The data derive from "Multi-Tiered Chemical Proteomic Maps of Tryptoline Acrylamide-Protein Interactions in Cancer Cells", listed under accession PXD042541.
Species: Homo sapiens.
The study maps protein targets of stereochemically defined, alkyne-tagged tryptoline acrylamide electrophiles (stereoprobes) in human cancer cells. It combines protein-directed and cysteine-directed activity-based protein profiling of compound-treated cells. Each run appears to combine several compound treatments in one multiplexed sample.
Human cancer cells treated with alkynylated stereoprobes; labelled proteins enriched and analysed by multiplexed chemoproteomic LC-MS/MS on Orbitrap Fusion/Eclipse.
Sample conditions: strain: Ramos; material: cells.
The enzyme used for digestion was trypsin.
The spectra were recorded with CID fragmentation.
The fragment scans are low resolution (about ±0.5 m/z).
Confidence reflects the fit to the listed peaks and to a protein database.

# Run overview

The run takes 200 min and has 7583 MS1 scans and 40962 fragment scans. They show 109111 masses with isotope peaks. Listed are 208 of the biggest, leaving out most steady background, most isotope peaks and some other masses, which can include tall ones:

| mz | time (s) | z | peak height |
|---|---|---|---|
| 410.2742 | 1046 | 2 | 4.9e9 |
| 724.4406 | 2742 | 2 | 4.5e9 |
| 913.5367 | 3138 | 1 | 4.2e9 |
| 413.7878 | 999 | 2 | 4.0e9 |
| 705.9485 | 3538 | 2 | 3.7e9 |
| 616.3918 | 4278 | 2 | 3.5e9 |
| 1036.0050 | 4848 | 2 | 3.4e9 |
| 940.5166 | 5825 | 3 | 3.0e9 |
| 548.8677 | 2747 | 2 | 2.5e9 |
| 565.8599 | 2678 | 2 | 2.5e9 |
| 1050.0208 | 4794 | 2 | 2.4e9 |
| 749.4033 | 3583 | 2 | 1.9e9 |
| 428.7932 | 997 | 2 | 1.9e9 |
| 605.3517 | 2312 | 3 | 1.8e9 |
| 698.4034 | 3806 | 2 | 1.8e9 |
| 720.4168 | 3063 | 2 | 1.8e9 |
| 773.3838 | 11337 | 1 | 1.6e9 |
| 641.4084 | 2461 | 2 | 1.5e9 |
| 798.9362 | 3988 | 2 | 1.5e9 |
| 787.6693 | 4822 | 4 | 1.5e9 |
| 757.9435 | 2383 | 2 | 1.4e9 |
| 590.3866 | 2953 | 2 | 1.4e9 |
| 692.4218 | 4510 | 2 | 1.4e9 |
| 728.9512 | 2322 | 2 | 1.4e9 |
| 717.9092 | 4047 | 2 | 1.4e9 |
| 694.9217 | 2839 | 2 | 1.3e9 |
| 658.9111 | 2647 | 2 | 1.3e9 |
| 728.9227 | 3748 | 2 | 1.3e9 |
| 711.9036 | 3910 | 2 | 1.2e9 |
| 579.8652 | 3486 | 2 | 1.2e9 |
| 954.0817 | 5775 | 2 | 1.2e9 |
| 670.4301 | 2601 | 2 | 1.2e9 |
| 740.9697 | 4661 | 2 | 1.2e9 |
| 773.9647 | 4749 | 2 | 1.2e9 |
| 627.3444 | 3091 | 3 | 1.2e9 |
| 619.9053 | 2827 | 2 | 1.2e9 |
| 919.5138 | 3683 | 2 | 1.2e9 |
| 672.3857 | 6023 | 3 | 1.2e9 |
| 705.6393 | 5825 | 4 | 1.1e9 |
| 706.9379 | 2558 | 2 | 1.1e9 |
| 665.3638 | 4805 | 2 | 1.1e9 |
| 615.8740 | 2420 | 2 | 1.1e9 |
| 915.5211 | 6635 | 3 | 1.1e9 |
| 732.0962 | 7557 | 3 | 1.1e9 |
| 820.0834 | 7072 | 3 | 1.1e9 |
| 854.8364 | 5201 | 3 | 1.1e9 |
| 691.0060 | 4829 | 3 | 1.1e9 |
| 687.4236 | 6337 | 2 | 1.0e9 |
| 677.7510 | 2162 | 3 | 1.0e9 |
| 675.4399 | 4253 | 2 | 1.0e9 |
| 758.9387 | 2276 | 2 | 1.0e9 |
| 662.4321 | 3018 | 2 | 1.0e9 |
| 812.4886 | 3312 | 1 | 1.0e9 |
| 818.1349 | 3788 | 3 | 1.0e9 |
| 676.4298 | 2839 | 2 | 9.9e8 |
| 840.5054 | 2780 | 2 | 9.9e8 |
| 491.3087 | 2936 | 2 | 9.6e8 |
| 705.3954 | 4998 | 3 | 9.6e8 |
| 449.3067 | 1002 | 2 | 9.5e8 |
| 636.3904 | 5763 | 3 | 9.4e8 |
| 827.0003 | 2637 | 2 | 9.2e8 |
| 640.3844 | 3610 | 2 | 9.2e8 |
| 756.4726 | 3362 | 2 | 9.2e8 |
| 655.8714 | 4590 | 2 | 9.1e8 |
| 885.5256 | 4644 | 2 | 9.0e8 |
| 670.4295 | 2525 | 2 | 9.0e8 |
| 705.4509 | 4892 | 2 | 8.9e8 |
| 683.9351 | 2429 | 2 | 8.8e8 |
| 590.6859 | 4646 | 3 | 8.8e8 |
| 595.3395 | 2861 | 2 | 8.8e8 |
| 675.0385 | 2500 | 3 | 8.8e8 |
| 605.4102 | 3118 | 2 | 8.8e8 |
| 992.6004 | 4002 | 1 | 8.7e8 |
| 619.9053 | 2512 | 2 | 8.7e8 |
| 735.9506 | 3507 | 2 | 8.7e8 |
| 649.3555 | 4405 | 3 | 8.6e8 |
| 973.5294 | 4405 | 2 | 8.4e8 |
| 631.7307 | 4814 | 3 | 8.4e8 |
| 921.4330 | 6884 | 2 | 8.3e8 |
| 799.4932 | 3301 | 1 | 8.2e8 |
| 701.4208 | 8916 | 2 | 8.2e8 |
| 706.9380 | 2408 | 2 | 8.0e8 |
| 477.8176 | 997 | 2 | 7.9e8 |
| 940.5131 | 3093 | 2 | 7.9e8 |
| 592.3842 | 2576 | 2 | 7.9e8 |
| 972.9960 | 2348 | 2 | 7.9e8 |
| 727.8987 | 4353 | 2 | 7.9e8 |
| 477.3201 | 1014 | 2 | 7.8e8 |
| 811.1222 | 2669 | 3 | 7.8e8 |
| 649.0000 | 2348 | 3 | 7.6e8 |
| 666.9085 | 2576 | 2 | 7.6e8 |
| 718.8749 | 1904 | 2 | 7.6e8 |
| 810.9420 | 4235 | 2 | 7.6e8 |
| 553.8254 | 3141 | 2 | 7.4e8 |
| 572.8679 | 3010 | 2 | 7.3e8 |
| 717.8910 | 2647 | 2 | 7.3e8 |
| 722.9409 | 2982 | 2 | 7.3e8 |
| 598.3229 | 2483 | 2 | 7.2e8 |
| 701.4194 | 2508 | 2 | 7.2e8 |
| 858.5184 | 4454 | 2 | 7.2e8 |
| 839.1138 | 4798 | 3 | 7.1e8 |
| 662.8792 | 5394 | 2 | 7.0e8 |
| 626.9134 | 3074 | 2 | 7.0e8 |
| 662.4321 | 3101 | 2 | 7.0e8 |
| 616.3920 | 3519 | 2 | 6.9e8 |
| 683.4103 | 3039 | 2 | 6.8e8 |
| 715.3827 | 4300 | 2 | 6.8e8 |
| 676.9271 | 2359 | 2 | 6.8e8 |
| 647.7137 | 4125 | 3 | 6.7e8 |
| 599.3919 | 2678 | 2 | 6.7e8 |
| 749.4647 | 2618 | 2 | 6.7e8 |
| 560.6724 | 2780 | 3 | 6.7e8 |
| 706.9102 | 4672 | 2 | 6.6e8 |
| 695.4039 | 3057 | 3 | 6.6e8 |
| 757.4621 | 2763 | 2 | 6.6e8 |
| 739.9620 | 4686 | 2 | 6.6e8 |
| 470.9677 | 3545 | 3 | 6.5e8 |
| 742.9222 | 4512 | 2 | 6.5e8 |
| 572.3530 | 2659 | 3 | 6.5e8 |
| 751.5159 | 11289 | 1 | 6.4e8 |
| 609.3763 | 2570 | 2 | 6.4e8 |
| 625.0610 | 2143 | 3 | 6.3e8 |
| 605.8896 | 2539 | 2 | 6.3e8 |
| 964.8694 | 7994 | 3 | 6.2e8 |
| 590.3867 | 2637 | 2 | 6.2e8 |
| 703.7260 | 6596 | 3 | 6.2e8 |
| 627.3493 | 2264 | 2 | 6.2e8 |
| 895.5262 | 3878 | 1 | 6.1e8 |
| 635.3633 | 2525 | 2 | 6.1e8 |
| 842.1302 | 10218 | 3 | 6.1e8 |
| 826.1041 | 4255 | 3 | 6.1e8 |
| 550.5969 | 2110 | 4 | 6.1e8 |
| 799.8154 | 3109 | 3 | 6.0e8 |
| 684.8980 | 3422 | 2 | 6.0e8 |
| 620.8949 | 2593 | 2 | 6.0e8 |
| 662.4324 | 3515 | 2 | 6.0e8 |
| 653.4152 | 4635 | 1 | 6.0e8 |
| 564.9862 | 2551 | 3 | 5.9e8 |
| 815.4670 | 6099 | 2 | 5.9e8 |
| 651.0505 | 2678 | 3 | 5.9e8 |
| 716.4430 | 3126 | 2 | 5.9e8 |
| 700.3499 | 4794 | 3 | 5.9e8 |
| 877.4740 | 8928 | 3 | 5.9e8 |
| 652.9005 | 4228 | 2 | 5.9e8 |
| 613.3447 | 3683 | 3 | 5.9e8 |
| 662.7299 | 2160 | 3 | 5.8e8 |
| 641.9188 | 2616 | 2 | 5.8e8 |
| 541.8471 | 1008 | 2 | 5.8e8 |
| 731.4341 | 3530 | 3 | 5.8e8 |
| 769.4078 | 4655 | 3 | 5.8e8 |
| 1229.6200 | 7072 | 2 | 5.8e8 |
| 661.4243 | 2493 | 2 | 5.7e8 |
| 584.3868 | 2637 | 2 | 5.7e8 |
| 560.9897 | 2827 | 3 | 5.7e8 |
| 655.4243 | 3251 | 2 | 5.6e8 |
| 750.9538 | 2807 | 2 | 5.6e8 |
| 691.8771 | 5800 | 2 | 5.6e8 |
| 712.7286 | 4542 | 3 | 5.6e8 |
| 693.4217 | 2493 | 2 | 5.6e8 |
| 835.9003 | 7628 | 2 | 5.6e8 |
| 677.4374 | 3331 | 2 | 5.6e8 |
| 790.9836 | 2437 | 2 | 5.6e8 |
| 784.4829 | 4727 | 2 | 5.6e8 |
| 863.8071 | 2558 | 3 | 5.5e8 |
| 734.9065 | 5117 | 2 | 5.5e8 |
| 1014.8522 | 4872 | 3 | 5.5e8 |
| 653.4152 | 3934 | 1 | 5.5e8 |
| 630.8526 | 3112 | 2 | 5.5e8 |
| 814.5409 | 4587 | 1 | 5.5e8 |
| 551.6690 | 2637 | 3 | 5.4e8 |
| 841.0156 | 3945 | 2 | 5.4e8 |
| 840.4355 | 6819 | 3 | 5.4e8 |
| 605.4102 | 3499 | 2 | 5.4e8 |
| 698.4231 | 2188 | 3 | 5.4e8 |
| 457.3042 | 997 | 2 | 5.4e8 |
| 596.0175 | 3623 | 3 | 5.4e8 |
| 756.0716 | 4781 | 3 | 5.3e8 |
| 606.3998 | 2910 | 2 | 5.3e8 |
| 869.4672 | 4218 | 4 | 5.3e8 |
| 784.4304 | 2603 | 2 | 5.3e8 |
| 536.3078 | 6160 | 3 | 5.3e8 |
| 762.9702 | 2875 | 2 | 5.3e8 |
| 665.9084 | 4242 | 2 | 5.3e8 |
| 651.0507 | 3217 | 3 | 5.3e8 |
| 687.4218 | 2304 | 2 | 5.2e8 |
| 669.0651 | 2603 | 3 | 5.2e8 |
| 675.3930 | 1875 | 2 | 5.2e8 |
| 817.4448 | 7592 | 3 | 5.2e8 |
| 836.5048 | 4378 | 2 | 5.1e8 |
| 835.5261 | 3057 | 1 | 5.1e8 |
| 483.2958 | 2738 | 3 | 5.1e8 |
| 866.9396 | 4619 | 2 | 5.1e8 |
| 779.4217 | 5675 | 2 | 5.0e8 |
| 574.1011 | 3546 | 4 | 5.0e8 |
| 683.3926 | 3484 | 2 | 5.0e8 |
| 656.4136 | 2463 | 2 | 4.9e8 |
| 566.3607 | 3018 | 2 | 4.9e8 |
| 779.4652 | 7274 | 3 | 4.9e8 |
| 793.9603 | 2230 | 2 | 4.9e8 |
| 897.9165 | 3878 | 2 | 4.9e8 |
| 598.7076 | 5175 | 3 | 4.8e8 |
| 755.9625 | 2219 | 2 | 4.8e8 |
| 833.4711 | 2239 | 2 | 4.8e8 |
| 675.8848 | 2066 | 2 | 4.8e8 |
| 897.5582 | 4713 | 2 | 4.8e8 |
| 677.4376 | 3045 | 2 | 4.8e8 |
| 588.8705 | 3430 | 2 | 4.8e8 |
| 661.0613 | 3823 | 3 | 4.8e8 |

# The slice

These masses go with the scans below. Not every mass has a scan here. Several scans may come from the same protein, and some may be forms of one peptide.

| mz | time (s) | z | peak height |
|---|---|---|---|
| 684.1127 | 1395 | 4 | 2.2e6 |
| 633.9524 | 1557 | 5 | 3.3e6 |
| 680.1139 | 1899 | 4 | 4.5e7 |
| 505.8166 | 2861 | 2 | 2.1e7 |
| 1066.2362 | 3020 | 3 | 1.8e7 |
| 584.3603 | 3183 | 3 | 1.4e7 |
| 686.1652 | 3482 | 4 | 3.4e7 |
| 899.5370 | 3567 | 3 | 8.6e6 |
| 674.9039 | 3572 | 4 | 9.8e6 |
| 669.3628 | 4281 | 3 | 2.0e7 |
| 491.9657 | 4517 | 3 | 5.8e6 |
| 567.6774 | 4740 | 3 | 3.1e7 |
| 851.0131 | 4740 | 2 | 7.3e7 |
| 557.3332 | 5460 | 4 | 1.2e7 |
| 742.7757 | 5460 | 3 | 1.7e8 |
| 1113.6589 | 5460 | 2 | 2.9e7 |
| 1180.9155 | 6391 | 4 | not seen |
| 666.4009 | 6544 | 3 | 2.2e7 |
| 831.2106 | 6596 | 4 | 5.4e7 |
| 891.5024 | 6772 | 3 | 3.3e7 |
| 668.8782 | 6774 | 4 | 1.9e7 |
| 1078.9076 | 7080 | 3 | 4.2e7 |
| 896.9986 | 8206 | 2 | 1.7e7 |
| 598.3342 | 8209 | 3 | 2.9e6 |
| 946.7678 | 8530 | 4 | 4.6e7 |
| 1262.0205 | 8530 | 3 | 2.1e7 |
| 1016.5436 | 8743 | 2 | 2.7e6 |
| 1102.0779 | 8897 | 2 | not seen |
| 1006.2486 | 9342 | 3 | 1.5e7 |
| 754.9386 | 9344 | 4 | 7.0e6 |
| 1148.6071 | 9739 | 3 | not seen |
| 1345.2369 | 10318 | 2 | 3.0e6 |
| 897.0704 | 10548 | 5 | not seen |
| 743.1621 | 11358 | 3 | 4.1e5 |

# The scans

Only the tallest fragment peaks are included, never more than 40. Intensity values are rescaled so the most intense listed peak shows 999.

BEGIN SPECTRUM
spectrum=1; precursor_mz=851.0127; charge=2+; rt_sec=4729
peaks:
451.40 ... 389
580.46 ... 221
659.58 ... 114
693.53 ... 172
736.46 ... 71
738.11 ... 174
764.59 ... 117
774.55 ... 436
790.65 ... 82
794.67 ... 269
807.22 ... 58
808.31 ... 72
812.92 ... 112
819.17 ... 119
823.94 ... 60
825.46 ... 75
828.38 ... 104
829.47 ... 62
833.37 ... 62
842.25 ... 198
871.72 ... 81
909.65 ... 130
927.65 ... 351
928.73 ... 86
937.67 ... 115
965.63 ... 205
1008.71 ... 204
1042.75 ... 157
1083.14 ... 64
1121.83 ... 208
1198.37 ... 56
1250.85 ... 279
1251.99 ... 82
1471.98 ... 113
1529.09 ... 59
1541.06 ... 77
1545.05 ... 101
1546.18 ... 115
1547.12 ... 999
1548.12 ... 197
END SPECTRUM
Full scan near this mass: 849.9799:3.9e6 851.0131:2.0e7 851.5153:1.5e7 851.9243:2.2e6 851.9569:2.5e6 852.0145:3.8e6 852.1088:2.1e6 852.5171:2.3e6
Top candidate: (+42.01)-ALK(+304.21)DYALEK(+304.21) (99%)
Fragment ions: y(1) = 451.40 | y(2) = 580.46 | b(3) = 659.58 | y(3) = 693.53 | y(7)^2 = 738.11 | y(4) = 764.59 | b(4) = 774.55 | y(8)^2 = 794.67 | parent-18^2 = 842.25 | y(5)-18 or a(5) = 909.65 | y(5) = 927.65 | y(5) 13C = 928.73 | b(5) = 937.67 | b(6) = 1008.71 | y(6) = 1042.75 | b(7) = 1121.83 | b(8) = 1250.85 | b(8) 13C = 1251.99

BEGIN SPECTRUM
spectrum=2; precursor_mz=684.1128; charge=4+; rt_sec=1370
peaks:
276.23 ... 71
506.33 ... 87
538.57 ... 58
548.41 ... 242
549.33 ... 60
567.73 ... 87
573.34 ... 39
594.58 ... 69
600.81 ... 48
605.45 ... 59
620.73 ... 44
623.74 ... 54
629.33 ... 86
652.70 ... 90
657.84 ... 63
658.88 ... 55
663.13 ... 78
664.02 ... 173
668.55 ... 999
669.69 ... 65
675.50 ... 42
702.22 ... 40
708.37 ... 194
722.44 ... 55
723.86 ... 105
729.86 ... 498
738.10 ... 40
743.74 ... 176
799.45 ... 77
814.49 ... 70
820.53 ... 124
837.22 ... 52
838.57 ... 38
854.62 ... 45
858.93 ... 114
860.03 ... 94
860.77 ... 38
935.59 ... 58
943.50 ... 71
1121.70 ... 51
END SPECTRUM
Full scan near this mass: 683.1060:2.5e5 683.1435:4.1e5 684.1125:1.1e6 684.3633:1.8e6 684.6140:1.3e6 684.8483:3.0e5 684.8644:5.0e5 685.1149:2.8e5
Top candidate: (+304.21)-QDGPM(+15.99)PK(+304.21)PHSVSLNDTETR (98%)
Fragment ions: y(2) = 276.23 | y(4) = 506.33 | b(2) = 548.41 | b(2) 13C = 549.33 | b(10)^3 = 567.73 | b(3) = 605.45 | y(17)^3 = 729.86 | b(15)^3 = 743.74 | b(17)^3 = 820.53 | y(8) = 935.59 | y(10) = 1121.70

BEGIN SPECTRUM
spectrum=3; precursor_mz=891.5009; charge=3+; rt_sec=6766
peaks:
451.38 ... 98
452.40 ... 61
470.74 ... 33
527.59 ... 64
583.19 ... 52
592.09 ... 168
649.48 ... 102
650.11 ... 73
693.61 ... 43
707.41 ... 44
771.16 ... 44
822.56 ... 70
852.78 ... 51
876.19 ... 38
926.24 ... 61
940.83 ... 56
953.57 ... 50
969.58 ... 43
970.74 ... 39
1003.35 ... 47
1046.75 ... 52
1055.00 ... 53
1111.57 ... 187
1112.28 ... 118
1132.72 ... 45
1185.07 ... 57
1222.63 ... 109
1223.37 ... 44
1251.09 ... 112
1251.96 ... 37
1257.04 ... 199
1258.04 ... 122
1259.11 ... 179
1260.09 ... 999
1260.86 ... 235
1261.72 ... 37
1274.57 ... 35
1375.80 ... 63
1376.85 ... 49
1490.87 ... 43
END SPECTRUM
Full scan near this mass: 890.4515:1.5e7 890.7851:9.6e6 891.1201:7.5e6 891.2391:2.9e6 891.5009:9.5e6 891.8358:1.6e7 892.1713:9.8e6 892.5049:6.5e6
Top candidate: (+304.21)-FLQEFYQDDELGK(+304.21)K(+304.21) (99%)
Fragment ions: y(1) = 451.38 | b(1) = 452.40 | y(4)^2 = 527.59 | y(5)^2 = 592.09 | y(6)^2 = 649.48 | b(3) = 693.61 | y(8)^2 = 771.16 | b(4) = 822.56 | y(9)^2 = 852.78 | y(10)^2 = 926.24 | y(3) = 940.83 | b(5) = 969.58 | b(13)^2 or y(13)^2 = 1111.57 | b(6) = 1132.72 | b(8) = 1375.80 | b(8) 13C = 1376.85 | b(9) = 1490.87

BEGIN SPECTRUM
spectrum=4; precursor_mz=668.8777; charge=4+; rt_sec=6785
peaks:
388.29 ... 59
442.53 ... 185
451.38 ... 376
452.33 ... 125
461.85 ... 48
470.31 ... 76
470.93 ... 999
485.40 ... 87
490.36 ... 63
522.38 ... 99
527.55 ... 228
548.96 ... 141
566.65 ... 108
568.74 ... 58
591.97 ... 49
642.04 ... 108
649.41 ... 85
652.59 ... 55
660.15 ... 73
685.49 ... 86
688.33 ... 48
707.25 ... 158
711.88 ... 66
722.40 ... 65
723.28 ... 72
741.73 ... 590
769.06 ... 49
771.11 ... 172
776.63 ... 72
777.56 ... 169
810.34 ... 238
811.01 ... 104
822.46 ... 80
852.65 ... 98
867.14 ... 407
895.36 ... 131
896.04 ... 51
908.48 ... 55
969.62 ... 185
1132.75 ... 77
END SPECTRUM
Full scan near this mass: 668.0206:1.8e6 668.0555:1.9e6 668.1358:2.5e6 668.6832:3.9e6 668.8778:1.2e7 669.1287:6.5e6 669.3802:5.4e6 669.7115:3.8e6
Same neutral mass as scan 3, at another charge and at about the same time. Recurring here: that scan's b(5), b(6), y(1), y(4)^2, y(5)^2, y(6)^2, y(8)^2 and y(9)^2.
Top candidate: (+304.21)-FLQEFYQDDELGK(+304.21)K(+304.21) (99%)
Fragment ions: y(2)^2 = 442.53 | y(1) = 451.38 | y(3)^2 = 470.93 | b(5)^2 = 485.40 | y(4)^2 = 527.55 | y(9)^3 = 568.74 | y(5)^2 = 591.97 | y(6)^2 = 649.41 | b(8)^2 = 688.33 | y(7)^2 = 707.25 | y(8)^2 = 771.11 | b(10)^2 = 810.34 | b(4) = 822.46 | y(9)^2 = 852.65 | b(11)^2 = 867.14 | b(12)^2 = 895.36 | b(5) = 969.62 | b(6) = 1132.75

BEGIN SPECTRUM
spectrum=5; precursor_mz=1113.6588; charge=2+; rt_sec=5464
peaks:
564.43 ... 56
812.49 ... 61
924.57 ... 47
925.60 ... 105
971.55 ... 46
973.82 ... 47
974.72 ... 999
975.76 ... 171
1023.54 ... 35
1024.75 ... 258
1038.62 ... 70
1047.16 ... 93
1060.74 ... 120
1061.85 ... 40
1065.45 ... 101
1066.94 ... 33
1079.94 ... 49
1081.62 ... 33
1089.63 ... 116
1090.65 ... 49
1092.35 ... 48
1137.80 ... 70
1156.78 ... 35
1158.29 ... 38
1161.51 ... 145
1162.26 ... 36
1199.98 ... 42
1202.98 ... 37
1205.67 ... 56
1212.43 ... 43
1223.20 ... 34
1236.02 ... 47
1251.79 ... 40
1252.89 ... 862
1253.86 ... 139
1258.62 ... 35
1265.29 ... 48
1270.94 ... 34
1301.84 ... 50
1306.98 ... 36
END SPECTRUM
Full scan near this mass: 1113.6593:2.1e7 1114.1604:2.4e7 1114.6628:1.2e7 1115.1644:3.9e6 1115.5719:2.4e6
Top candidate: (+304.21)-HEQILVLDPPTDLK(+304.21) (90%)
Fragment ions: y(2) = 564.43 | b(4) = 812.49 | b(5) = 925.60 | y(6) = 974.72 | y(6) 13C = 975.76 | b(6) = 1024.75 | y(7) = 1089.63 | y(7) 13C = 1090.65 | b(7) = 1137.80 | b(8) = 1252.89 | b(8) 13C = 1253.86 | y(9) = 1301.84

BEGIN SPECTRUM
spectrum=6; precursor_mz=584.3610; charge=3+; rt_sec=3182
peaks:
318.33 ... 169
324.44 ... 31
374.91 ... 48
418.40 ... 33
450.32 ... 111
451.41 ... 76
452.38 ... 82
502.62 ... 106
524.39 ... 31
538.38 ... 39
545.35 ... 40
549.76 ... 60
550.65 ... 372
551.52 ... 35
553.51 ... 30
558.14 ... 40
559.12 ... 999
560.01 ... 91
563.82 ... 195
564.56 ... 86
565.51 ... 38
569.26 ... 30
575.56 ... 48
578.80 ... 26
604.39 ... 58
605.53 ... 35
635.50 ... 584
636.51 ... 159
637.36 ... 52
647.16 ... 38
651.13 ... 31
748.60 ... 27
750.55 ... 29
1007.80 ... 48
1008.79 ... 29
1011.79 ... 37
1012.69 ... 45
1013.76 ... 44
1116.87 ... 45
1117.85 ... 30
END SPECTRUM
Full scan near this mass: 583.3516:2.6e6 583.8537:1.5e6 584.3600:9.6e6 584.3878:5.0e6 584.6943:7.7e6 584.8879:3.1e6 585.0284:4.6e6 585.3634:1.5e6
Top candidate: (+304.21)-AASLLGADTPVK(+304.21) (40%); alternatively other (60%)
Fragment ions: y(4)^2 = 374.91 | b(8)^2 = 502.62 | y(2) = 550.65 | y(2) 13C = 551.52 | b(11)^2 = 651.13 | y(4) = 748.60

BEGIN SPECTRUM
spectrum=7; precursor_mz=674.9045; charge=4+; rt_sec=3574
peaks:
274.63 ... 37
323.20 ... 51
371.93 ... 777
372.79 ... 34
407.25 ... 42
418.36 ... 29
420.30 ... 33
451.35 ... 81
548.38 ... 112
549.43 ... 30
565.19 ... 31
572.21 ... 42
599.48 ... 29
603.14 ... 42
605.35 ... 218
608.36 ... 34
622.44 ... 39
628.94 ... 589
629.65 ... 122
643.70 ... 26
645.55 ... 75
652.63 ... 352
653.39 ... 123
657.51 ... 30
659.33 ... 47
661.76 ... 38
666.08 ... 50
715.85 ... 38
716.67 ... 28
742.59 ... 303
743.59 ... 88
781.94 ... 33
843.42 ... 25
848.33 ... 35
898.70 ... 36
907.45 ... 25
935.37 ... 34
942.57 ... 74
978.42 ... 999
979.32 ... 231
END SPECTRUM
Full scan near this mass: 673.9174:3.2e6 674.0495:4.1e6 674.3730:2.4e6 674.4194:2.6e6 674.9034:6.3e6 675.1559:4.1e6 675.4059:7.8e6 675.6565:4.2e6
Top candidate: (+304.21)-LK(+304.21)PEGAPEPEGVAAPPPK(+304.21) (99%)
Fragment ions: y(4)^2 = 371.93 | b(1) = 418.36 | y(1) = 451.35 | y(2) = 548.38 | y(2) 13C = 549.43 | y(3) = 645.55 | y(4) = 742.59 | y(4) 13C = 743.59 | b(13)^2 = 942.57 | b(14)^2 = 978.42

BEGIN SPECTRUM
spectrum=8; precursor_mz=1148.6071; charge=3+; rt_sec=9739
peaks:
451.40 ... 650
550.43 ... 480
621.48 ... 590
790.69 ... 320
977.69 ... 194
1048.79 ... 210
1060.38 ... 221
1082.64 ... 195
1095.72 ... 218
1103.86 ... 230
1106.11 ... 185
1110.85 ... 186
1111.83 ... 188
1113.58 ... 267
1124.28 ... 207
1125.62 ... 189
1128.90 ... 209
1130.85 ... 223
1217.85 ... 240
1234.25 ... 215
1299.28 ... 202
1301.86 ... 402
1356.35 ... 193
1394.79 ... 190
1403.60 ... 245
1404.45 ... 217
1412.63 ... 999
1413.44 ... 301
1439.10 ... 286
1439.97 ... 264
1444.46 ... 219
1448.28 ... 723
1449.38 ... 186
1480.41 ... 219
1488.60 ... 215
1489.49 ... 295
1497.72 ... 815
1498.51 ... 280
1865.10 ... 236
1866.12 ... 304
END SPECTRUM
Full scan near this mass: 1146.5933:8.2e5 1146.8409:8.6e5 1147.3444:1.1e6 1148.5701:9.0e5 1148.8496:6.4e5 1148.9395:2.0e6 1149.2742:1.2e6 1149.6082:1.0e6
Top candidate: LEDSLWVSLTDQHVQLPMAMTAENLAVK(+304.21) (90%)
Fragment ions: y(1) = 451.40 | y(2) = 550.43 | y(3) = 621.48 | y(12)^2 = 790.69 | y(6) = 977.69 | y(7) = 1048.79 | b(19)^2 = 1082.64 | b(22)^2 = 1234.25 | b(25)-18^2 or b(25)-17^2 = 1403.60 | b(25)^2 = 1412.63 | b(27)^2 = 1497.72 | b(16) = 1865.10 | b(16) 13C = 1866.12

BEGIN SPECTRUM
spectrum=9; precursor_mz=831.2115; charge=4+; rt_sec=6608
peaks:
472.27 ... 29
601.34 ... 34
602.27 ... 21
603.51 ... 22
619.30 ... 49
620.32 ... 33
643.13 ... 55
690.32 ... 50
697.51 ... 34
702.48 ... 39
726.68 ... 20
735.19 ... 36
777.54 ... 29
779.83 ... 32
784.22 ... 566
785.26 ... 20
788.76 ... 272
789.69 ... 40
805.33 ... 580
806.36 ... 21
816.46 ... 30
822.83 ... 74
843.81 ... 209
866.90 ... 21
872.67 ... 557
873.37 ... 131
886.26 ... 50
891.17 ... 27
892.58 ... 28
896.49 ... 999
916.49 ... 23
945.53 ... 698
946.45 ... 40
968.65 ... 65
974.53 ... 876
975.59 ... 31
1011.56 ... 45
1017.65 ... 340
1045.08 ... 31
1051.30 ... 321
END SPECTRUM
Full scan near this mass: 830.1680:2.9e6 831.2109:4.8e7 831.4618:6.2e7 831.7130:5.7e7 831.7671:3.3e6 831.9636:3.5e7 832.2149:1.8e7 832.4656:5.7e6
Top candidate: unidentified

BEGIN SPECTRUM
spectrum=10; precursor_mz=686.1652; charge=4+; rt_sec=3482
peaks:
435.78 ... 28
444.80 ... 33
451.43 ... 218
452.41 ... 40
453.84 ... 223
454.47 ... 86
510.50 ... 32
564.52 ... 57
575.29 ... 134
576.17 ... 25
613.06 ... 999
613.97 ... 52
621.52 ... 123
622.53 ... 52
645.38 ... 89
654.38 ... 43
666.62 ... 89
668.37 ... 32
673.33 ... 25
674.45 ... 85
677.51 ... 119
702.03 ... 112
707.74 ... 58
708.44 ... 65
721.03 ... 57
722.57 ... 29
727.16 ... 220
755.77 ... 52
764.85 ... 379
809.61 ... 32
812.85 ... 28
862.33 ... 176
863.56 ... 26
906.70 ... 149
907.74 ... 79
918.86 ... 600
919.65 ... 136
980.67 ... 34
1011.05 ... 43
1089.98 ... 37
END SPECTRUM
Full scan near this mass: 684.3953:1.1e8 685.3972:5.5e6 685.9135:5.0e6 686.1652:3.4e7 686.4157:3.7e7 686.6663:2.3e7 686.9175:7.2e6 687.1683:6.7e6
Top candidate: (+304.21)-REEK(+304.21)EETLVIPSTGIK(+304.21) (99%)
Fragment ions: y(1) = 451.43 | y(1) 13C = 452.41 | y(6)^2 = 453.84 | y(7)^2 = 510.50 | y(2) = 564.52 | b(9)^3 = 575.29 | b(10)^3 = 613.06 | y(3) = 621.52 | y(3) 13C = 622.53 | b(11)^3 = 645.38 | b(12)^3 = 674.45 | y(4) = 722.57 | b(14)^3 = 727.16 | b(15)^3 = 764.85 | y(5) = 809.61 | b(8)^2 = 812.85 | b(9)^2 = 862.33 | y(6) = 906.70 | y(6) 13C = 907.74 | b(10)^2 = 918.86 | b(14)^2 = 1089.98

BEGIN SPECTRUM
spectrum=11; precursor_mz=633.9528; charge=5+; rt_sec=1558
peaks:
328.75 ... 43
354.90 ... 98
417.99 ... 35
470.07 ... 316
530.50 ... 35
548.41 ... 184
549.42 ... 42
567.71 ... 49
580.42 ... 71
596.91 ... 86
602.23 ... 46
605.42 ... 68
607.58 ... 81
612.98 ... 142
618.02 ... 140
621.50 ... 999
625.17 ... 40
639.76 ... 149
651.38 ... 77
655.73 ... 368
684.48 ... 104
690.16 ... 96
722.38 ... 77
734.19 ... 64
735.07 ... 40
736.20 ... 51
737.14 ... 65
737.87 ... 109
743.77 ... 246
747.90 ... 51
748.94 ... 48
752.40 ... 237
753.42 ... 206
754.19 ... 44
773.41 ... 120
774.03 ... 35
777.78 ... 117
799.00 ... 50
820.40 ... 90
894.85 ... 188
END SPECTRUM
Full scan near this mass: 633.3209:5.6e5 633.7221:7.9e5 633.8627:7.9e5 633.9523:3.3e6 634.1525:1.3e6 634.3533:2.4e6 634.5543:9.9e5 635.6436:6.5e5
Relative to scan 2, this peptide measures about 432.31 Da heavier. Recurring here: scan 2's b(2), b(3) and b(15)^3.
Top candidate: (+304.21)-QDGPM(+15.99)PK(+304.21)PHSVSLNDTETRK(+304.21) (99%)
Fragment ions: y(3)^2 = 354.90 | y(5)^2 = 470.07 | b(2) = 548.41 | b(2) 13C = 549.42 | y(13)^3 = 596.91 | b(3) = 605.42 | y(2) = 607.58 | b(4)-18 or y(9)^2 = 684.48 | b(7)^2 = 690.16 | y(10)^2 = 734.19 | b(15)^3 = 743.77 | y(15)^3 = 773.41 | y(11)^2 = 777.78 | b(17)^3 or y(4)-17 = 820.40 | y(13)^2 = 894.85

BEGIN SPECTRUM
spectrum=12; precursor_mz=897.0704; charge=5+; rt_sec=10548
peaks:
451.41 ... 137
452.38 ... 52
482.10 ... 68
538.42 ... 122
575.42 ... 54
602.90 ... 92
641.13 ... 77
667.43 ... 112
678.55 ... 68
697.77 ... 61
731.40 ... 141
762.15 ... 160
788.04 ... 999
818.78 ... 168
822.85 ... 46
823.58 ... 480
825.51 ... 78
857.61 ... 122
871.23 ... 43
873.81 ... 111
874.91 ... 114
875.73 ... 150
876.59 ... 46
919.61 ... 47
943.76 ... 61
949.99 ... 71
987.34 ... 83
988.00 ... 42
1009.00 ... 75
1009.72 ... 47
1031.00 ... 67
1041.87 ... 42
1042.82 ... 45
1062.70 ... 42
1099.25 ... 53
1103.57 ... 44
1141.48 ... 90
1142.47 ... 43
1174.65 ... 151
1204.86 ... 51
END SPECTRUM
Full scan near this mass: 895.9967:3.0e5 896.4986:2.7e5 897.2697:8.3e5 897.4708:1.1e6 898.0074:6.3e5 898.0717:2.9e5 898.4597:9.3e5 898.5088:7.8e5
Top candidate: (+304.21)-GYQGDPSSALLELLDPEQNANFLDHYLDVPVDLSK(+304.21) (60%); alternatively other (40%)
Fragment ions: y(1) = 451.41 | y(1) 13C = 452.38 | y(6)^2 = 482.10 | y(2) = 538.42 | b(12)^2 = 762.15 | b(13)^2 = 818.78 | b(5) = 825.51 | y(20)^3 = 873.81 | y(23)^3 = 987.34 | b(7) = 1009.72

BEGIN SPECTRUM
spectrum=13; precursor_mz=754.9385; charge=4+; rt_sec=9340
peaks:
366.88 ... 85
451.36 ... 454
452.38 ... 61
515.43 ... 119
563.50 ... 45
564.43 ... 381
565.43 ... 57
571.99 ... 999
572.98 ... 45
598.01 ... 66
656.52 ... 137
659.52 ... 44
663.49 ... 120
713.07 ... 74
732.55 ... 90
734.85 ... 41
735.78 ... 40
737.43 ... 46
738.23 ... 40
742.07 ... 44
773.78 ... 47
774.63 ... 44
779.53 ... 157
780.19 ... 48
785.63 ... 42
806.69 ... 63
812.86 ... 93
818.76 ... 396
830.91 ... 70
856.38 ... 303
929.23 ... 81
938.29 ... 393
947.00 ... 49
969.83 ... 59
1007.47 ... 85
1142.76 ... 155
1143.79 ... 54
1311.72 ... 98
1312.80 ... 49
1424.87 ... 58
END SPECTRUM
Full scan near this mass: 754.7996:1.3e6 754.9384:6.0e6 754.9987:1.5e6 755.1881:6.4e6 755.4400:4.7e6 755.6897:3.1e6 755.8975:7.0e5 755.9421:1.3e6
Top candidate: (+304.21)-LLQQQNLPQTGEQELESLVLK(+304.21) (90%)
Fragment ions: y(1) = 451.36 | y(1) 13C = 452.38 | b(6)^2 = 515.43 | y(2) = 564.43 | y(2) 13C = 565.43 | b(7)^2 = 571.99 | b(3) = 659.52 | y(3) = 663.49 | b(10)^2 = 734.85 | y(10)-18^2 = 737.43 | b(12)-18^2 or b(19)^3 = 818.76 | y(14)-18^2 = 929.23 | y(14)^2 = 938.29 | b(7) = 1142.76 | b(7) 13C = 1143.79

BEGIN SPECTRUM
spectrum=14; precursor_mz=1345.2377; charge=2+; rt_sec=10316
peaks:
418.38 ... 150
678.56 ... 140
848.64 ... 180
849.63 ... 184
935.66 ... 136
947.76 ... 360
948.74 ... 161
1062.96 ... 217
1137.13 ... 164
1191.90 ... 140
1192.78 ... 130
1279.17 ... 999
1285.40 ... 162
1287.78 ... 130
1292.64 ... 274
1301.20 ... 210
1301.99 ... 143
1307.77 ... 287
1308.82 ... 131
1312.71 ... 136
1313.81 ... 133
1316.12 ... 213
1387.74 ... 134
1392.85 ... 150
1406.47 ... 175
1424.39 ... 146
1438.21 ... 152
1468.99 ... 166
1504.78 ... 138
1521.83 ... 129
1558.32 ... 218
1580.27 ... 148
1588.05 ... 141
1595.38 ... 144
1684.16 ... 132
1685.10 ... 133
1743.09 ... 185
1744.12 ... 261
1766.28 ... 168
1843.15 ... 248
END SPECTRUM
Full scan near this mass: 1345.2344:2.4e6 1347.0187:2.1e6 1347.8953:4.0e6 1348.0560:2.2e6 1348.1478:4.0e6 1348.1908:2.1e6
Top candidate: (+304.21)-LPSSVFASEFEEDVGLLNK(+304.21) (90%)
Fragment ions: b(1) = 418.38 | y(3) = 678.56 | y(5) = 848.64 | b(6) = 935.66 | y(6) = 947.76 | y(6) 13C = 948.74 | y(7) = 1062.96 | y(8) = 1191.90 | y(8) 13C = 1192.78 | y(12) = 1684.16 | y(12) 13C = 1685.10 | b(13) = 1743.09

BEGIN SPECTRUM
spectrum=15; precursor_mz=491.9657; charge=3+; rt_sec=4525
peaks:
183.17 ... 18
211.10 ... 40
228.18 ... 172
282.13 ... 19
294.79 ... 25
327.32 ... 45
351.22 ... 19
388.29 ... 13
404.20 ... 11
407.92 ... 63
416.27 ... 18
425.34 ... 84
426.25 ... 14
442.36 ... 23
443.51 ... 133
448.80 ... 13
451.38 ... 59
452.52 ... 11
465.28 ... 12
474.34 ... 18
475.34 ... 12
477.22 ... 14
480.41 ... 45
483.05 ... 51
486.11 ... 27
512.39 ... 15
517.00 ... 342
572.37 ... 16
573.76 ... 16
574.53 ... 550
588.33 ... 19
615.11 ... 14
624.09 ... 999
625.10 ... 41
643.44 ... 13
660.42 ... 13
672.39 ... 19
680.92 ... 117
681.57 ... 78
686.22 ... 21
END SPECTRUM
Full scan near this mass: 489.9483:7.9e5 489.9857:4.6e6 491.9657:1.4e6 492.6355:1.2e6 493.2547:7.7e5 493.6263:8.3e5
Top candidate: LNVDFALIHK(+304.21) (99%)
Fragment ions: b(2)-17 = 211.10 | b(2) = 228.18 | y(2)^2 = 294.79 | b(3) = 327.32 | y(4)^2 = 407.92 | b(4)-17 = 425.34 | b(4)-17 13C = 426.25 | b(4) = 442.36 | y(5)^2 = 443.51 | y(1) = 451.38 | y(1) 13C = 452.52 | parent-18^3 = 486.11 | y(6)^2 = 517.00 | y(7)^2 = 574.53 | y(8)^2 = 624.09 | y(9)^2 = 680.92

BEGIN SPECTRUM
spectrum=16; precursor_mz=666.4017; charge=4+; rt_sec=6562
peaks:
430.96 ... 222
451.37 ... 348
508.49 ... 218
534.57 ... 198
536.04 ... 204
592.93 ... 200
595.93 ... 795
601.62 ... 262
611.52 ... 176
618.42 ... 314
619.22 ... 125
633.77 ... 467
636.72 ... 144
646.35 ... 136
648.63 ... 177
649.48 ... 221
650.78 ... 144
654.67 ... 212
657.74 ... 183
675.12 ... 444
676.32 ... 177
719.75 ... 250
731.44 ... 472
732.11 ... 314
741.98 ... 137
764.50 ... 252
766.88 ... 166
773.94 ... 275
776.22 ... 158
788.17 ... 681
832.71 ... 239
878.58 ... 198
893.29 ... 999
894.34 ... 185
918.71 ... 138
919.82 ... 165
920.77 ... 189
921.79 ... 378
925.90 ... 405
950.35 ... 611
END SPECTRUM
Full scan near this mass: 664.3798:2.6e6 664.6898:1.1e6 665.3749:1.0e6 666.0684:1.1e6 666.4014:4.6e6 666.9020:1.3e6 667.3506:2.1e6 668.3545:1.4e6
Top candidate: TK(+304.21)TENPLILIDEVDK(+304.21)IGR (99%)
Fragment ions: b(2) = 534.57 | y(13)^3 = 595.93 | b(8)^2 = 601.62 | y(8)^2 or b(3)-17 = 618.42 | y(9)^2 = 675.12 | y(10)^2 = 731.44 | b(4) = 764.50 | y(11)^2 = 788.17 | b(5) = 878.58 | y(13)^2 = 893.29 | y(14)^2 = 950.35

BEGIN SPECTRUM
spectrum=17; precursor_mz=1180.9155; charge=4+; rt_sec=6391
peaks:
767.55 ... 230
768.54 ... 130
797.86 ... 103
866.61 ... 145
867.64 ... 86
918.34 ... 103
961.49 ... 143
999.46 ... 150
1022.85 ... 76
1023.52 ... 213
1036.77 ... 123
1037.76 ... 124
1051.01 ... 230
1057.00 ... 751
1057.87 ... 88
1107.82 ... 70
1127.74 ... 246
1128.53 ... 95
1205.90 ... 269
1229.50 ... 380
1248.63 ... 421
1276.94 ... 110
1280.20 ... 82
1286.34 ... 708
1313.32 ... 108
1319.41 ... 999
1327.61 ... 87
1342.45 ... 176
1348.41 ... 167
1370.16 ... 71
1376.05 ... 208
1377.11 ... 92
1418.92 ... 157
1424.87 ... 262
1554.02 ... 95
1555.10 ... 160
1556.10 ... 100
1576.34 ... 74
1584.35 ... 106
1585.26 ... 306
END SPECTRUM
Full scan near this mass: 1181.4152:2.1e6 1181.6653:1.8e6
Top candidate: (+304.21)-TLDAEVVEK(+304.21)PAK(+304.21)EETVVENATPDYAAGLVSTQK(+304.21) picked at isotope +1 (55%); alternatively other (45%)
Fragment ions: y(4) = 767.55 | y(4) 13C = 768.54 | b(9)^2 = 797.86 | y(5) = 866.61 | y(5) 13C = 867.64 | b(20)^3 = 1022.85 | y(7) = 1036.77 | y(8) = 1107.82 | y(12) = 1554.02 | y(24)-18^2 = 1555.10 | b(21)^2 = 1584.35

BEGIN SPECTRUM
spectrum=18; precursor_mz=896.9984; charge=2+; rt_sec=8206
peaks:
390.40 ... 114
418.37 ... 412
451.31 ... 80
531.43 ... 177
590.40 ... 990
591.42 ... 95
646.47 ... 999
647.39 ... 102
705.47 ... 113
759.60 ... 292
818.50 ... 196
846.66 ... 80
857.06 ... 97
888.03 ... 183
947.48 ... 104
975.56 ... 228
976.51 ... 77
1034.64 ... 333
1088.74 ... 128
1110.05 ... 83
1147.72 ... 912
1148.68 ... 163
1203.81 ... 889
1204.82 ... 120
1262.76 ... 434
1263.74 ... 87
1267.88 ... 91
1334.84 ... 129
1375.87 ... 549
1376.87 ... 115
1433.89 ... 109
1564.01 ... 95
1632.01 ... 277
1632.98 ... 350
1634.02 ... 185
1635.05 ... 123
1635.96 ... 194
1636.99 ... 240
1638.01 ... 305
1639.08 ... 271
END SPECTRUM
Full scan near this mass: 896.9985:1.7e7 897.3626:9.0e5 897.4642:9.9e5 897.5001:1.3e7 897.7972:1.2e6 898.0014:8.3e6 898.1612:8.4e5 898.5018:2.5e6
Top candidate: (+304.21)-LLDISELDMVGAGR (99%)
Fragment ions: a(1) = 390.40 | b(1) = 418.37 | b(2) = 531.43 | y(6) = 590.40 | y(6) 13C = 591.42 | b(3) = 646.47 | b(3) 13C = 647.39 | y(7) = 705.47 | b(4) = 759.60 | y(8) = 818.50 | b(5) = 846.66 | parent-18^2 = 888.03 | y(9) = 947.48 | b(6) = 975.56 | b(6) 13C = 976.51 | y(10) = 1034.64 | b(7) = 1088.74 | y(11) = 1147.72 | y(11) 13C = 1148.68 | b(8) = 1203.81 | b(8) 13C = 1204.82 | y(12) = 1262.76 | y(12) 13C = 1263.74 | b(9) = 1334.84 | y(13) = 1375.87 | y(13) 13C = 1376.87 | b(10) = 1433.89

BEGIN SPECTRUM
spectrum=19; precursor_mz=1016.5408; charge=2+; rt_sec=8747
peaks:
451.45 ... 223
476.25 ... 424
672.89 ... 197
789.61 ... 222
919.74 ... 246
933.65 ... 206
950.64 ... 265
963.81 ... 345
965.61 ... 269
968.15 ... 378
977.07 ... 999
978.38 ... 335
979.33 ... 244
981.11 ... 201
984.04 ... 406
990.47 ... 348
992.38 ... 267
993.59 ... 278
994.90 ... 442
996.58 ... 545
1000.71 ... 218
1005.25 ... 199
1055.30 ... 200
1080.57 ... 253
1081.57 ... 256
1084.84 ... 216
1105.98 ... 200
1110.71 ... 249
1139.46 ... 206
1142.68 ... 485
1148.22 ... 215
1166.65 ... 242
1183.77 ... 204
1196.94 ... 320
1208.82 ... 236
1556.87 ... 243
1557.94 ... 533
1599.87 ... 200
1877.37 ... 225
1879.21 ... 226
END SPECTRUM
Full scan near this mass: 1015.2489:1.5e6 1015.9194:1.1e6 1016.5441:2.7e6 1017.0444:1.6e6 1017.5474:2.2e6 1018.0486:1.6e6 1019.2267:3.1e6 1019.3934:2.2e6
Top candidate: none found

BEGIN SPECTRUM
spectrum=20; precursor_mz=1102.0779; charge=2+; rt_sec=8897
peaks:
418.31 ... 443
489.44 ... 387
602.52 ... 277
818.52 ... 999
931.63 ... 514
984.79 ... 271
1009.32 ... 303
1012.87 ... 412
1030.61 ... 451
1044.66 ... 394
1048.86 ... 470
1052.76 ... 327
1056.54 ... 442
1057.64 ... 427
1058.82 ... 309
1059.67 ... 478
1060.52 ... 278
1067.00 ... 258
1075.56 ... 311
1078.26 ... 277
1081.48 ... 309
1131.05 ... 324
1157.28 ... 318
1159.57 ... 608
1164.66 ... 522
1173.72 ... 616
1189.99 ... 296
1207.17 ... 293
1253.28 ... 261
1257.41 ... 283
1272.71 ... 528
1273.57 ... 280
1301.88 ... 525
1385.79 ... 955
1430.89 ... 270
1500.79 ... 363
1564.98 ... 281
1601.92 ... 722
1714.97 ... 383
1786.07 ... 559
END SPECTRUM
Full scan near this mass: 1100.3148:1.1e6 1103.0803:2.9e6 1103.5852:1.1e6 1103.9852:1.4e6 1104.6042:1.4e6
Top candidate: (+304.21)-LALTDILEQEQC(+57.02)FYR (99%)
Fragment ions: b(1) = 418.31 | b(2) = 489.44 | b(3) = 602.52 | b(5) = 818.52 | b(6) = 931.63 | y(7) = 1030.61 | b(7) = 1044.66 | y(8) = 1159.57 | b(8) = 1173.72 | y(9) = 1272.71 | y(9) 13C = 1273.57 | b(9) = 1301.88 | y(10) = 1385.79 | b(10) = 1430.89 | y(11) = 1500.79 | y(12) = 1601.92 | y(13) = 1714.97 | y(14) = 1786.07

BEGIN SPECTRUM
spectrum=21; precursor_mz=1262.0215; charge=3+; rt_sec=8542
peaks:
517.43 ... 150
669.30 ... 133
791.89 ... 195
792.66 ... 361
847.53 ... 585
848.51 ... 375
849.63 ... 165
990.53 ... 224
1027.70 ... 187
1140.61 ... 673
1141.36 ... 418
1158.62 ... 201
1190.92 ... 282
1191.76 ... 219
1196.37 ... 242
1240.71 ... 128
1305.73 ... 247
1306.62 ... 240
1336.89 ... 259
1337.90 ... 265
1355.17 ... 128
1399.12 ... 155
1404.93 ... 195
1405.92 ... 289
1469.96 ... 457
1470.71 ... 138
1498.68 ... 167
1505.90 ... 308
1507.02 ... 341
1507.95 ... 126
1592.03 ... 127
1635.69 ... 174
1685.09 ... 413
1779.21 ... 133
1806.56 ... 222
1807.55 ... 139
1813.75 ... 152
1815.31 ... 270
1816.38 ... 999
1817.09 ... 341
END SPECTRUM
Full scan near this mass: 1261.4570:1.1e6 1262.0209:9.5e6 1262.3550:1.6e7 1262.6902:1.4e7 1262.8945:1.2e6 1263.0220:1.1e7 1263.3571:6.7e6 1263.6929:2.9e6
Top candidate: (+304.21)-IVSGEAESVEVTPENLQDFVGK(+304.21)PVFTVER (90%)
Fragment ions: b(2) = 517.43 | y(9)^2 = 669.30 | y(7) = 847.53 | y(7) 13C = 848.51 | b(7) = 990.53 | y(17)^2 = 1140.61 | b(9)-18 = 1158.62 | y(18)^2 = 1190.92 | b(10) = 1305.73 | b(10) 13C = 1306.62 | y(9) = 1336.89 | y(9) 13C = 1337.90 | b(11) = 1404.93 | b(12) = 1505.90 | b(12) 13C = 1507.02

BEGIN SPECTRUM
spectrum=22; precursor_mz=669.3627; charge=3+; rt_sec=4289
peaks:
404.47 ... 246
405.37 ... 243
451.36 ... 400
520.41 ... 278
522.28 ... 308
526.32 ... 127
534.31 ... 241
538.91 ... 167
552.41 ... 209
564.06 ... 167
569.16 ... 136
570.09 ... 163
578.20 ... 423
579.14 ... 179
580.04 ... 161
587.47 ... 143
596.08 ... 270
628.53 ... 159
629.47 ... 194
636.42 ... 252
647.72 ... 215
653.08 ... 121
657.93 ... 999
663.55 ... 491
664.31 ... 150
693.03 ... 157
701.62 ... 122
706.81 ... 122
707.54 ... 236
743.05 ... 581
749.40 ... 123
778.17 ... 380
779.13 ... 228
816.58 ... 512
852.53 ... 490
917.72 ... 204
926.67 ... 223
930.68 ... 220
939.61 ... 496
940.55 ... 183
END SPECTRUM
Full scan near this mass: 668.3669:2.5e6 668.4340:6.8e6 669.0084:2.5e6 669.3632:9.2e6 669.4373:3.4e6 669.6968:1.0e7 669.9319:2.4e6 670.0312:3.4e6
Top candidate: (+304.21)-LGLLDNHSSEFNVTR (90%)
Fragment ions: b(7)^2 = 534.31 | y(9)^2 = 538.91 | b(8)^2 = 578.20 | y(10)^2 = 596.08 | y(5) = 636.42 | parent-18^3 = 663.55 | b(4) = 701.62 | b(5) or b(12)^2 = 816.58 | y(7) = 852.53 | b(6) = 930.68 | y(8) = 939.61 | y(8) 13C = 940.55

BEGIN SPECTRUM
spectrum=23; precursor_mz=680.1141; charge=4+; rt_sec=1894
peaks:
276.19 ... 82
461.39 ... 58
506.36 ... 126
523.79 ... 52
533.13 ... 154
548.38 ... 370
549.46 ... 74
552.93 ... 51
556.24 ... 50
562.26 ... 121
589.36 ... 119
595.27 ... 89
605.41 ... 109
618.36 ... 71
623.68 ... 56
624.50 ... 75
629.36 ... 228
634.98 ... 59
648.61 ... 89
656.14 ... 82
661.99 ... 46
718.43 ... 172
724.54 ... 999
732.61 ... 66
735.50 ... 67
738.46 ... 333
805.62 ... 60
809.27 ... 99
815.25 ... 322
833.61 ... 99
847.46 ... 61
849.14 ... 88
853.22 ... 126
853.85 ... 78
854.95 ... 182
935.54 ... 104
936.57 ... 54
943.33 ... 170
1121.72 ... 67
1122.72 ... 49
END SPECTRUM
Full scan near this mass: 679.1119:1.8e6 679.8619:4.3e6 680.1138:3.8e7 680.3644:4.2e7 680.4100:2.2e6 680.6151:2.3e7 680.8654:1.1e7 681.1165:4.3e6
Against scan 2, this peptide measures about 15.99 Da lighter. The peaks in common include that scan's b(2), b(3), y(2), y(4), y(8) and y(10). Shifted by that mass, divided by the ion's charge: scan 2's b(10)^3 to 562.26, b(15)^3 to 738.46, b(17)^3 to 815.25, y(17)^3 to 724.54.
Top candidate: (+304.21)-QDGPMPK(+304.21)PHSVSLNDTETR (99%)
Fragment ions: y(2) = 276.19 | y(4) = 506.36 | b(9)^3 = 533.13 | b(2) = 548.38 | b(2) 13C = 549.46 | b(10)^3 = 562.26 | b(11)^3 = 595.27 | b(3) = 605.41 | y(6)-17 = 718.43 | y(17)^3 = 724.54 | y(6) = 735.50 | b(15)^3 = 738.46 | b(17)^3 = 815.25 | b(10)-18^2 or b(5) = 833.61 | y(8) = 935.54 | y(8) 13C = 936.57 | y(14)^2 = 943.33 | y(10) = 1121.72 | y(10) 13C = 1122.72

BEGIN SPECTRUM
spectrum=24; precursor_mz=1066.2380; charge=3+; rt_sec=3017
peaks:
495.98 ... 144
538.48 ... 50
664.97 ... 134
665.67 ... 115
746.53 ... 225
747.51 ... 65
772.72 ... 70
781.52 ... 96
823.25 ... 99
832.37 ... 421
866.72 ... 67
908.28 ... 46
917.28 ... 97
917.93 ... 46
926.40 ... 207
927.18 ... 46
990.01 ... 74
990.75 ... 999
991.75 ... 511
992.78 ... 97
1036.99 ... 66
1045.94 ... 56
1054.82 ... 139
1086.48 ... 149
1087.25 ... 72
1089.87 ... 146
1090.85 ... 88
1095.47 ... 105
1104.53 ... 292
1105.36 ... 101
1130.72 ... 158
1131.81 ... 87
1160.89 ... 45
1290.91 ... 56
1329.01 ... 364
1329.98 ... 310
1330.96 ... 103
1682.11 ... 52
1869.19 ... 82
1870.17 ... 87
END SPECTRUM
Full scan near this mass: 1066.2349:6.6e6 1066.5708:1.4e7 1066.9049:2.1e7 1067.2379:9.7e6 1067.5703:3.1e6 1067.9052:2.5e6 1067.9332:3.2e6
Top candidate: (+304.21)-AQNQPSSIC(+57.02)STTTSTPAAVPVQQSK(+304.21) (90%)
Fragment ions: y(6)^2 = 495.98 | y(2) = 538.48 | y(10)^2 = 664.97 | b(4) = 746.53 | b(4) 13C = 747.51 | b(12)-18^2 = 781.52 | b(13)-18^2 = 832.37 | y(6) = 990.75 | y(6) 13C = 991.75 | b(18)^2 = 1054.82 | y(7) = 1089.87 | b(19)-18^2 = 1095.47 | b(19)^2 = 1104.53 | b(8) = 1130.72 | b(8) 13C = 1131.81 | y(8) = 1160.89 | b(9) = 1290.91 | y(10) = 1329.01 | y(10) 13C = 1329.98 | b(15) = 1869.19 | b(15) 13C = 1870.17

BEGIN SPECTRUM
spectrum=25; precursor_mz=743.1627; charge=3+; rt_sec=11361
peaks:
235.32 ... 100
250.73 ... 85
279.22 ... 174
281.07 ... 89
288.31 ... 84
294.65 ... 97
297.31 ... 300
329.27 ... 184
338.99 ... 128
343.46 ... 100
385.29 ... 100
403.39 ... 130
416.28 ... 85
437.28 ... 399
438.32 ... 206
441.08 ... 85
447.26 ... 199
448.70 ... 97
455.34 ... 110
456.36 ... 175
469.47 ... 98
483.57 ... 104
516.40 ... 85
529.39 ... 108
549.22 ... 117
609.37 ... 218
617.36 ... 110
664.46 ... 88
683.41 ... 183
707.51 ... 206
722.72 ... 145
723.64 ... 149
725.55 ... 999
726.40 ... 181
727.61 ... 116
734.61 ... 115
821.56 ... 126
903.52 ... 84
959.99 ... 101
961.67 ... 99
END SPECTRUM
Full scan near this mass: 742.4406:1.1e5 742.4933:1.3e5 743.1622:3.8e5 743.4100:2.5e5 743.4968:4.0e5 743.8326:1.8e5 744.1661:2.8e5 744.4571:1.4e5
Top candidate: no reliable match

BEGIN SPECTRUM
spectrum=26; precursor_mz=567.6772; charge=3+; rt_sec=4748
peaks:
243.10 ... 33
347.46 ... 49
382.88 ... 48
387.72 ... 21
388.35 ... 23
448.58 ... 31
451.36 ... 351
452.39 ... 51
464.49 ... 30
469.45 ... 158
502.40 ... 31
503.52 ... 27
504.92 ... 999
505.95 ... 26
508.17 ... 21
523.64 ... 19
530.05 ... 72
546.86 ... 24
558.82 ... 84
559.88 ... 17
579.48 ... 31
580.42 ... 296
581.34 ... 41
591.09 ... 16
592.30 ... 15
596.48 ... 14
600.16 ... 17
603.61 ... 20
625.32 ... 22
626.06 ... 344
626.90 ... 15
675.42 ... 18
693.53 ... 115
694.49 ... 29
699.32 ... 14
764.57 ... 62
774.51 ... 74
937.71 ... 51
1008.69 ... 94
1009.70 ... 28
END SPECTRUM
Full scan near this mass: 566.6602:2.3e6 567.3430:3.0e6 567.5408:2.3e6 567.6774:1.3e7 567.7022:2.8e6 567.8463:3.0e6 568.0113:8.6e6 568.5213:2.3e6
Same neutral mass as scan 1, at another charge and at about the same time. Recurring here: scan 1's b(4), b(5), b(6), y(1), y(2), y(3) and y(4).
Top candidate: (+42.01)-ALK(+304.21)DYALEK(+304.21) (99%)
Fragment ions: y(3)^2 = 347.46 | y(4)^2 = 382.88 | b(4)^2 = 387.72 | y(1) = 451.36 | y(1) 13C = 452.39 | y(5)^2 = 464.49 | b(5)^2 = 469.45 | b(6)^2 = 504.92 | y(2) = 580.42 | y(2) 13C = 581.34 | b(8)^2 = 626.06 | y(3) = 693.53 | y(3) 13C = 694.49 | y(4) = 764.57 | b(4) = 774.51 | b(5) = 937.71 | b(6) = 1008.69 | b(6) 13C = 1009.70

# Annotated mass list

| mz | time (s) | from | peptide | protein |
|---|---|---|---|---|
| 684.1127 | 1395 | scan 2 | (+304.21)-QDGPM(+15.99)PK(+304.21)PHSVSLNDTETR | VAPA |
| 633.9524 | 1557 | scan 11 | (+304.21)-QDGPM(+15.99)PK(+304.21)PHSVSLNDTETRK(+304.21) | VAPA |
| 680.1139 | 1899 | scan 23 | (+304.21)-QDGPMPK(+304.21)PHSVSLNDTETR | VAPA |
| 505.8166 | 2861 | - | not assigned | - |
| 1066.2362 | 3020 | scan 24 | (+304.21)-AQNQPSSIC(+57.02)STTTSTPAAVPVQQSK(+304.21) | AFF3 |
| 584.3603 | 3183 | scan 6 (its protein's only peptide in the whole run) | (+304.21)-AASLLGADTPVK(+304.21) (only a guess) | GAREM2, if the peptide is right (rests on one peptide) |
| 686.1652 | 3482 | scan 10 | (+304.21)-REEK(+304.21)EETLVIPSTGIK(+304.21) | LTV1 |
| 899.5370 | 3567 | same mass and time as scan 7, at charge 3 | (+304.21)-LK(+304.21)PEGAPEPEGVAAPPPK(+304.21) | INPPL1 |
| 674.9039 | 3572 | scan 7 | (+304.21)-LK(+304.21)PEGAPEPEGVAAPPPK(+304.21) | INPPL1 |
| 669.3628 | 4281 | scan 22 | (+304.21)-LGLLDNHSSEFNVTR | LONP1 |
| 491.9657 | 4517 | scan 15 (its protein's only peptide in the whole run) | LNVDFALIHK(+304.21) | PRPS1 (or a close relative) (rests on one peptide) |
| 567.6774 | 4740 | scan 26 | (+42.01)-ALK(+304.21)DYALEK(+304.21) | MCM7 |
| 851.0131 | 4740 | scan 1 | (+42.01)-ALK(+304.21)DYALEK(+304.21) | MCM7 |
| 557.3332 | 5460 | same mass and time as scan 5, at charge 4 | (+304.21)-HEQILVLDPPTDLK(+304.21) | VAPA |
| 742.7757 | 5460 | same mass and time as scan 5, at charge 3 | (+304.21)-HEQILVLDPPTDLK(+304.21) | VAPA |
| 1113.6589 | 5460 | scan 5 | (+304.21)-HEQILVLDPPTDLK(+304.21) | VAPA |
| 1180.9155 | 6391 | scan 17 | (+304.21)-TLDAEVVEK(+304.21)PAK(+304.21)EETVVENATPDYAAGLVSTQK(+304.21) picked at isotope +1 (uncertain) | NELFA, if the peptide is right |
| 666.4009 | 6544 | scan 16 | TK(+304.21)TENPLILIDEVDK(+304.21)IGR | LONP1 |
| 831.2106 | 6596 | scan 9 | not assigned | - |
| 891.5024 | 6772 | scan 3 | (+304.21)-FLQEFYQDDELGK(+304.21)K(+304.21) | MCM7 |
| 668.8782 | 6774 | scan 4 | (+304.21)-FLQEFYQDDELGK(+304.21)K(+304.21) | MCM7 |
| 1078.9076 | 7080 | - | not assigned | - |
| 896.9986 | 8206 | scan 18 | (+304.21)-LLDISELDMVGAGR | NELFA |
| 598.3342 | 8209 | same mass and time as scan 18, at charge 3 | (+304.21)-LLDISELDMVGAGR | NELFA |
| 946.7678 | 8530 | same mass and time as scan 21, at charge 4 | (+304.21)-IVSGEAESVEVTPENLQDFVGK(+304.21)PVFTVER | LONP1 |
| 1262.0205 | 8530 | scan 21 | (+304.21)-IVSGEAESVEVTPENLQDFVGK(+304.21)PVFTVER | LONP1 |
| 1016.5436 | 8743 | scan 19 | not assigned | - |
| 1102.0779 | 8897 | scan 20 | (+304.21)-LALTDILEQEQC(+57.02)FYR | TAF2 |
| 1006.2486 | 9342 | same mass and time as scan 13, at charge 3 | (+304.21)-LLQQQNLPQTGEQELESLVLK(+304.21) | INPPL1 |
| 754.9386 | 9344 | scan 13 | (+304.21)-LLQQQNLPQTGEQELESLVLK(+304.21) | INPPL1 |
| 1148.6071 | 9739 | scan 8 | LEDSLWVSLTDQHVQLPMAMTAENLAVK(+304.21) | ACAA2 |
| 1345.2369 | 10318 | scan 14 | (+304.21)-LPSSVFASEFEEDVGLLNK(+304.21) | LTV1 |
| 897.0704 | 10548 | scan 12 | (+304.21)-GYQGDPSSALLELLDPEQNANFLDHYLDVPVDLSK(+304.21) (uncertain) | LONP1, if the peptide is right |
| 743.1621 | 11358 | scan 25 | not assigned | - |

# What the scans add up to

- Scans 1, 3, 4 and 26: 2 peptides of DNA replication licensing factor MCM7 (MCM7, P33993). These scans cover residues 2-10 and 16-29 of its 719 residues.
- Scans 2, 5, 11 and 23: 3 peptides of Vesicle-associated membrane protein-associated protein A (VAPA, Q9P0L0). These scans cover residues 11-24 and 155-174 of its 249 residues.
- Scans 7 and 13: 2 peptides of Phosphatidylinositol 3,4,5-trisphosphate 5-phosphatase 2 (INPPL1, O15357). These scans cover residues 247-267 and 961-978 of its 1258 residues.
- Scans 10 and 14: 2 peptides of Protein LTV1 homolog (LTV1, Q96GA3). These scans cover residues 93-127 of its 475 residues.
- Scans 16, 21 and 22: 3 peptides of Lon protease homolog, mitochondrial (LONP1, P36776). These scans cover residues 445-459, 580-597 and 727-755 of its 959 residues. Scan 12 may belong here too.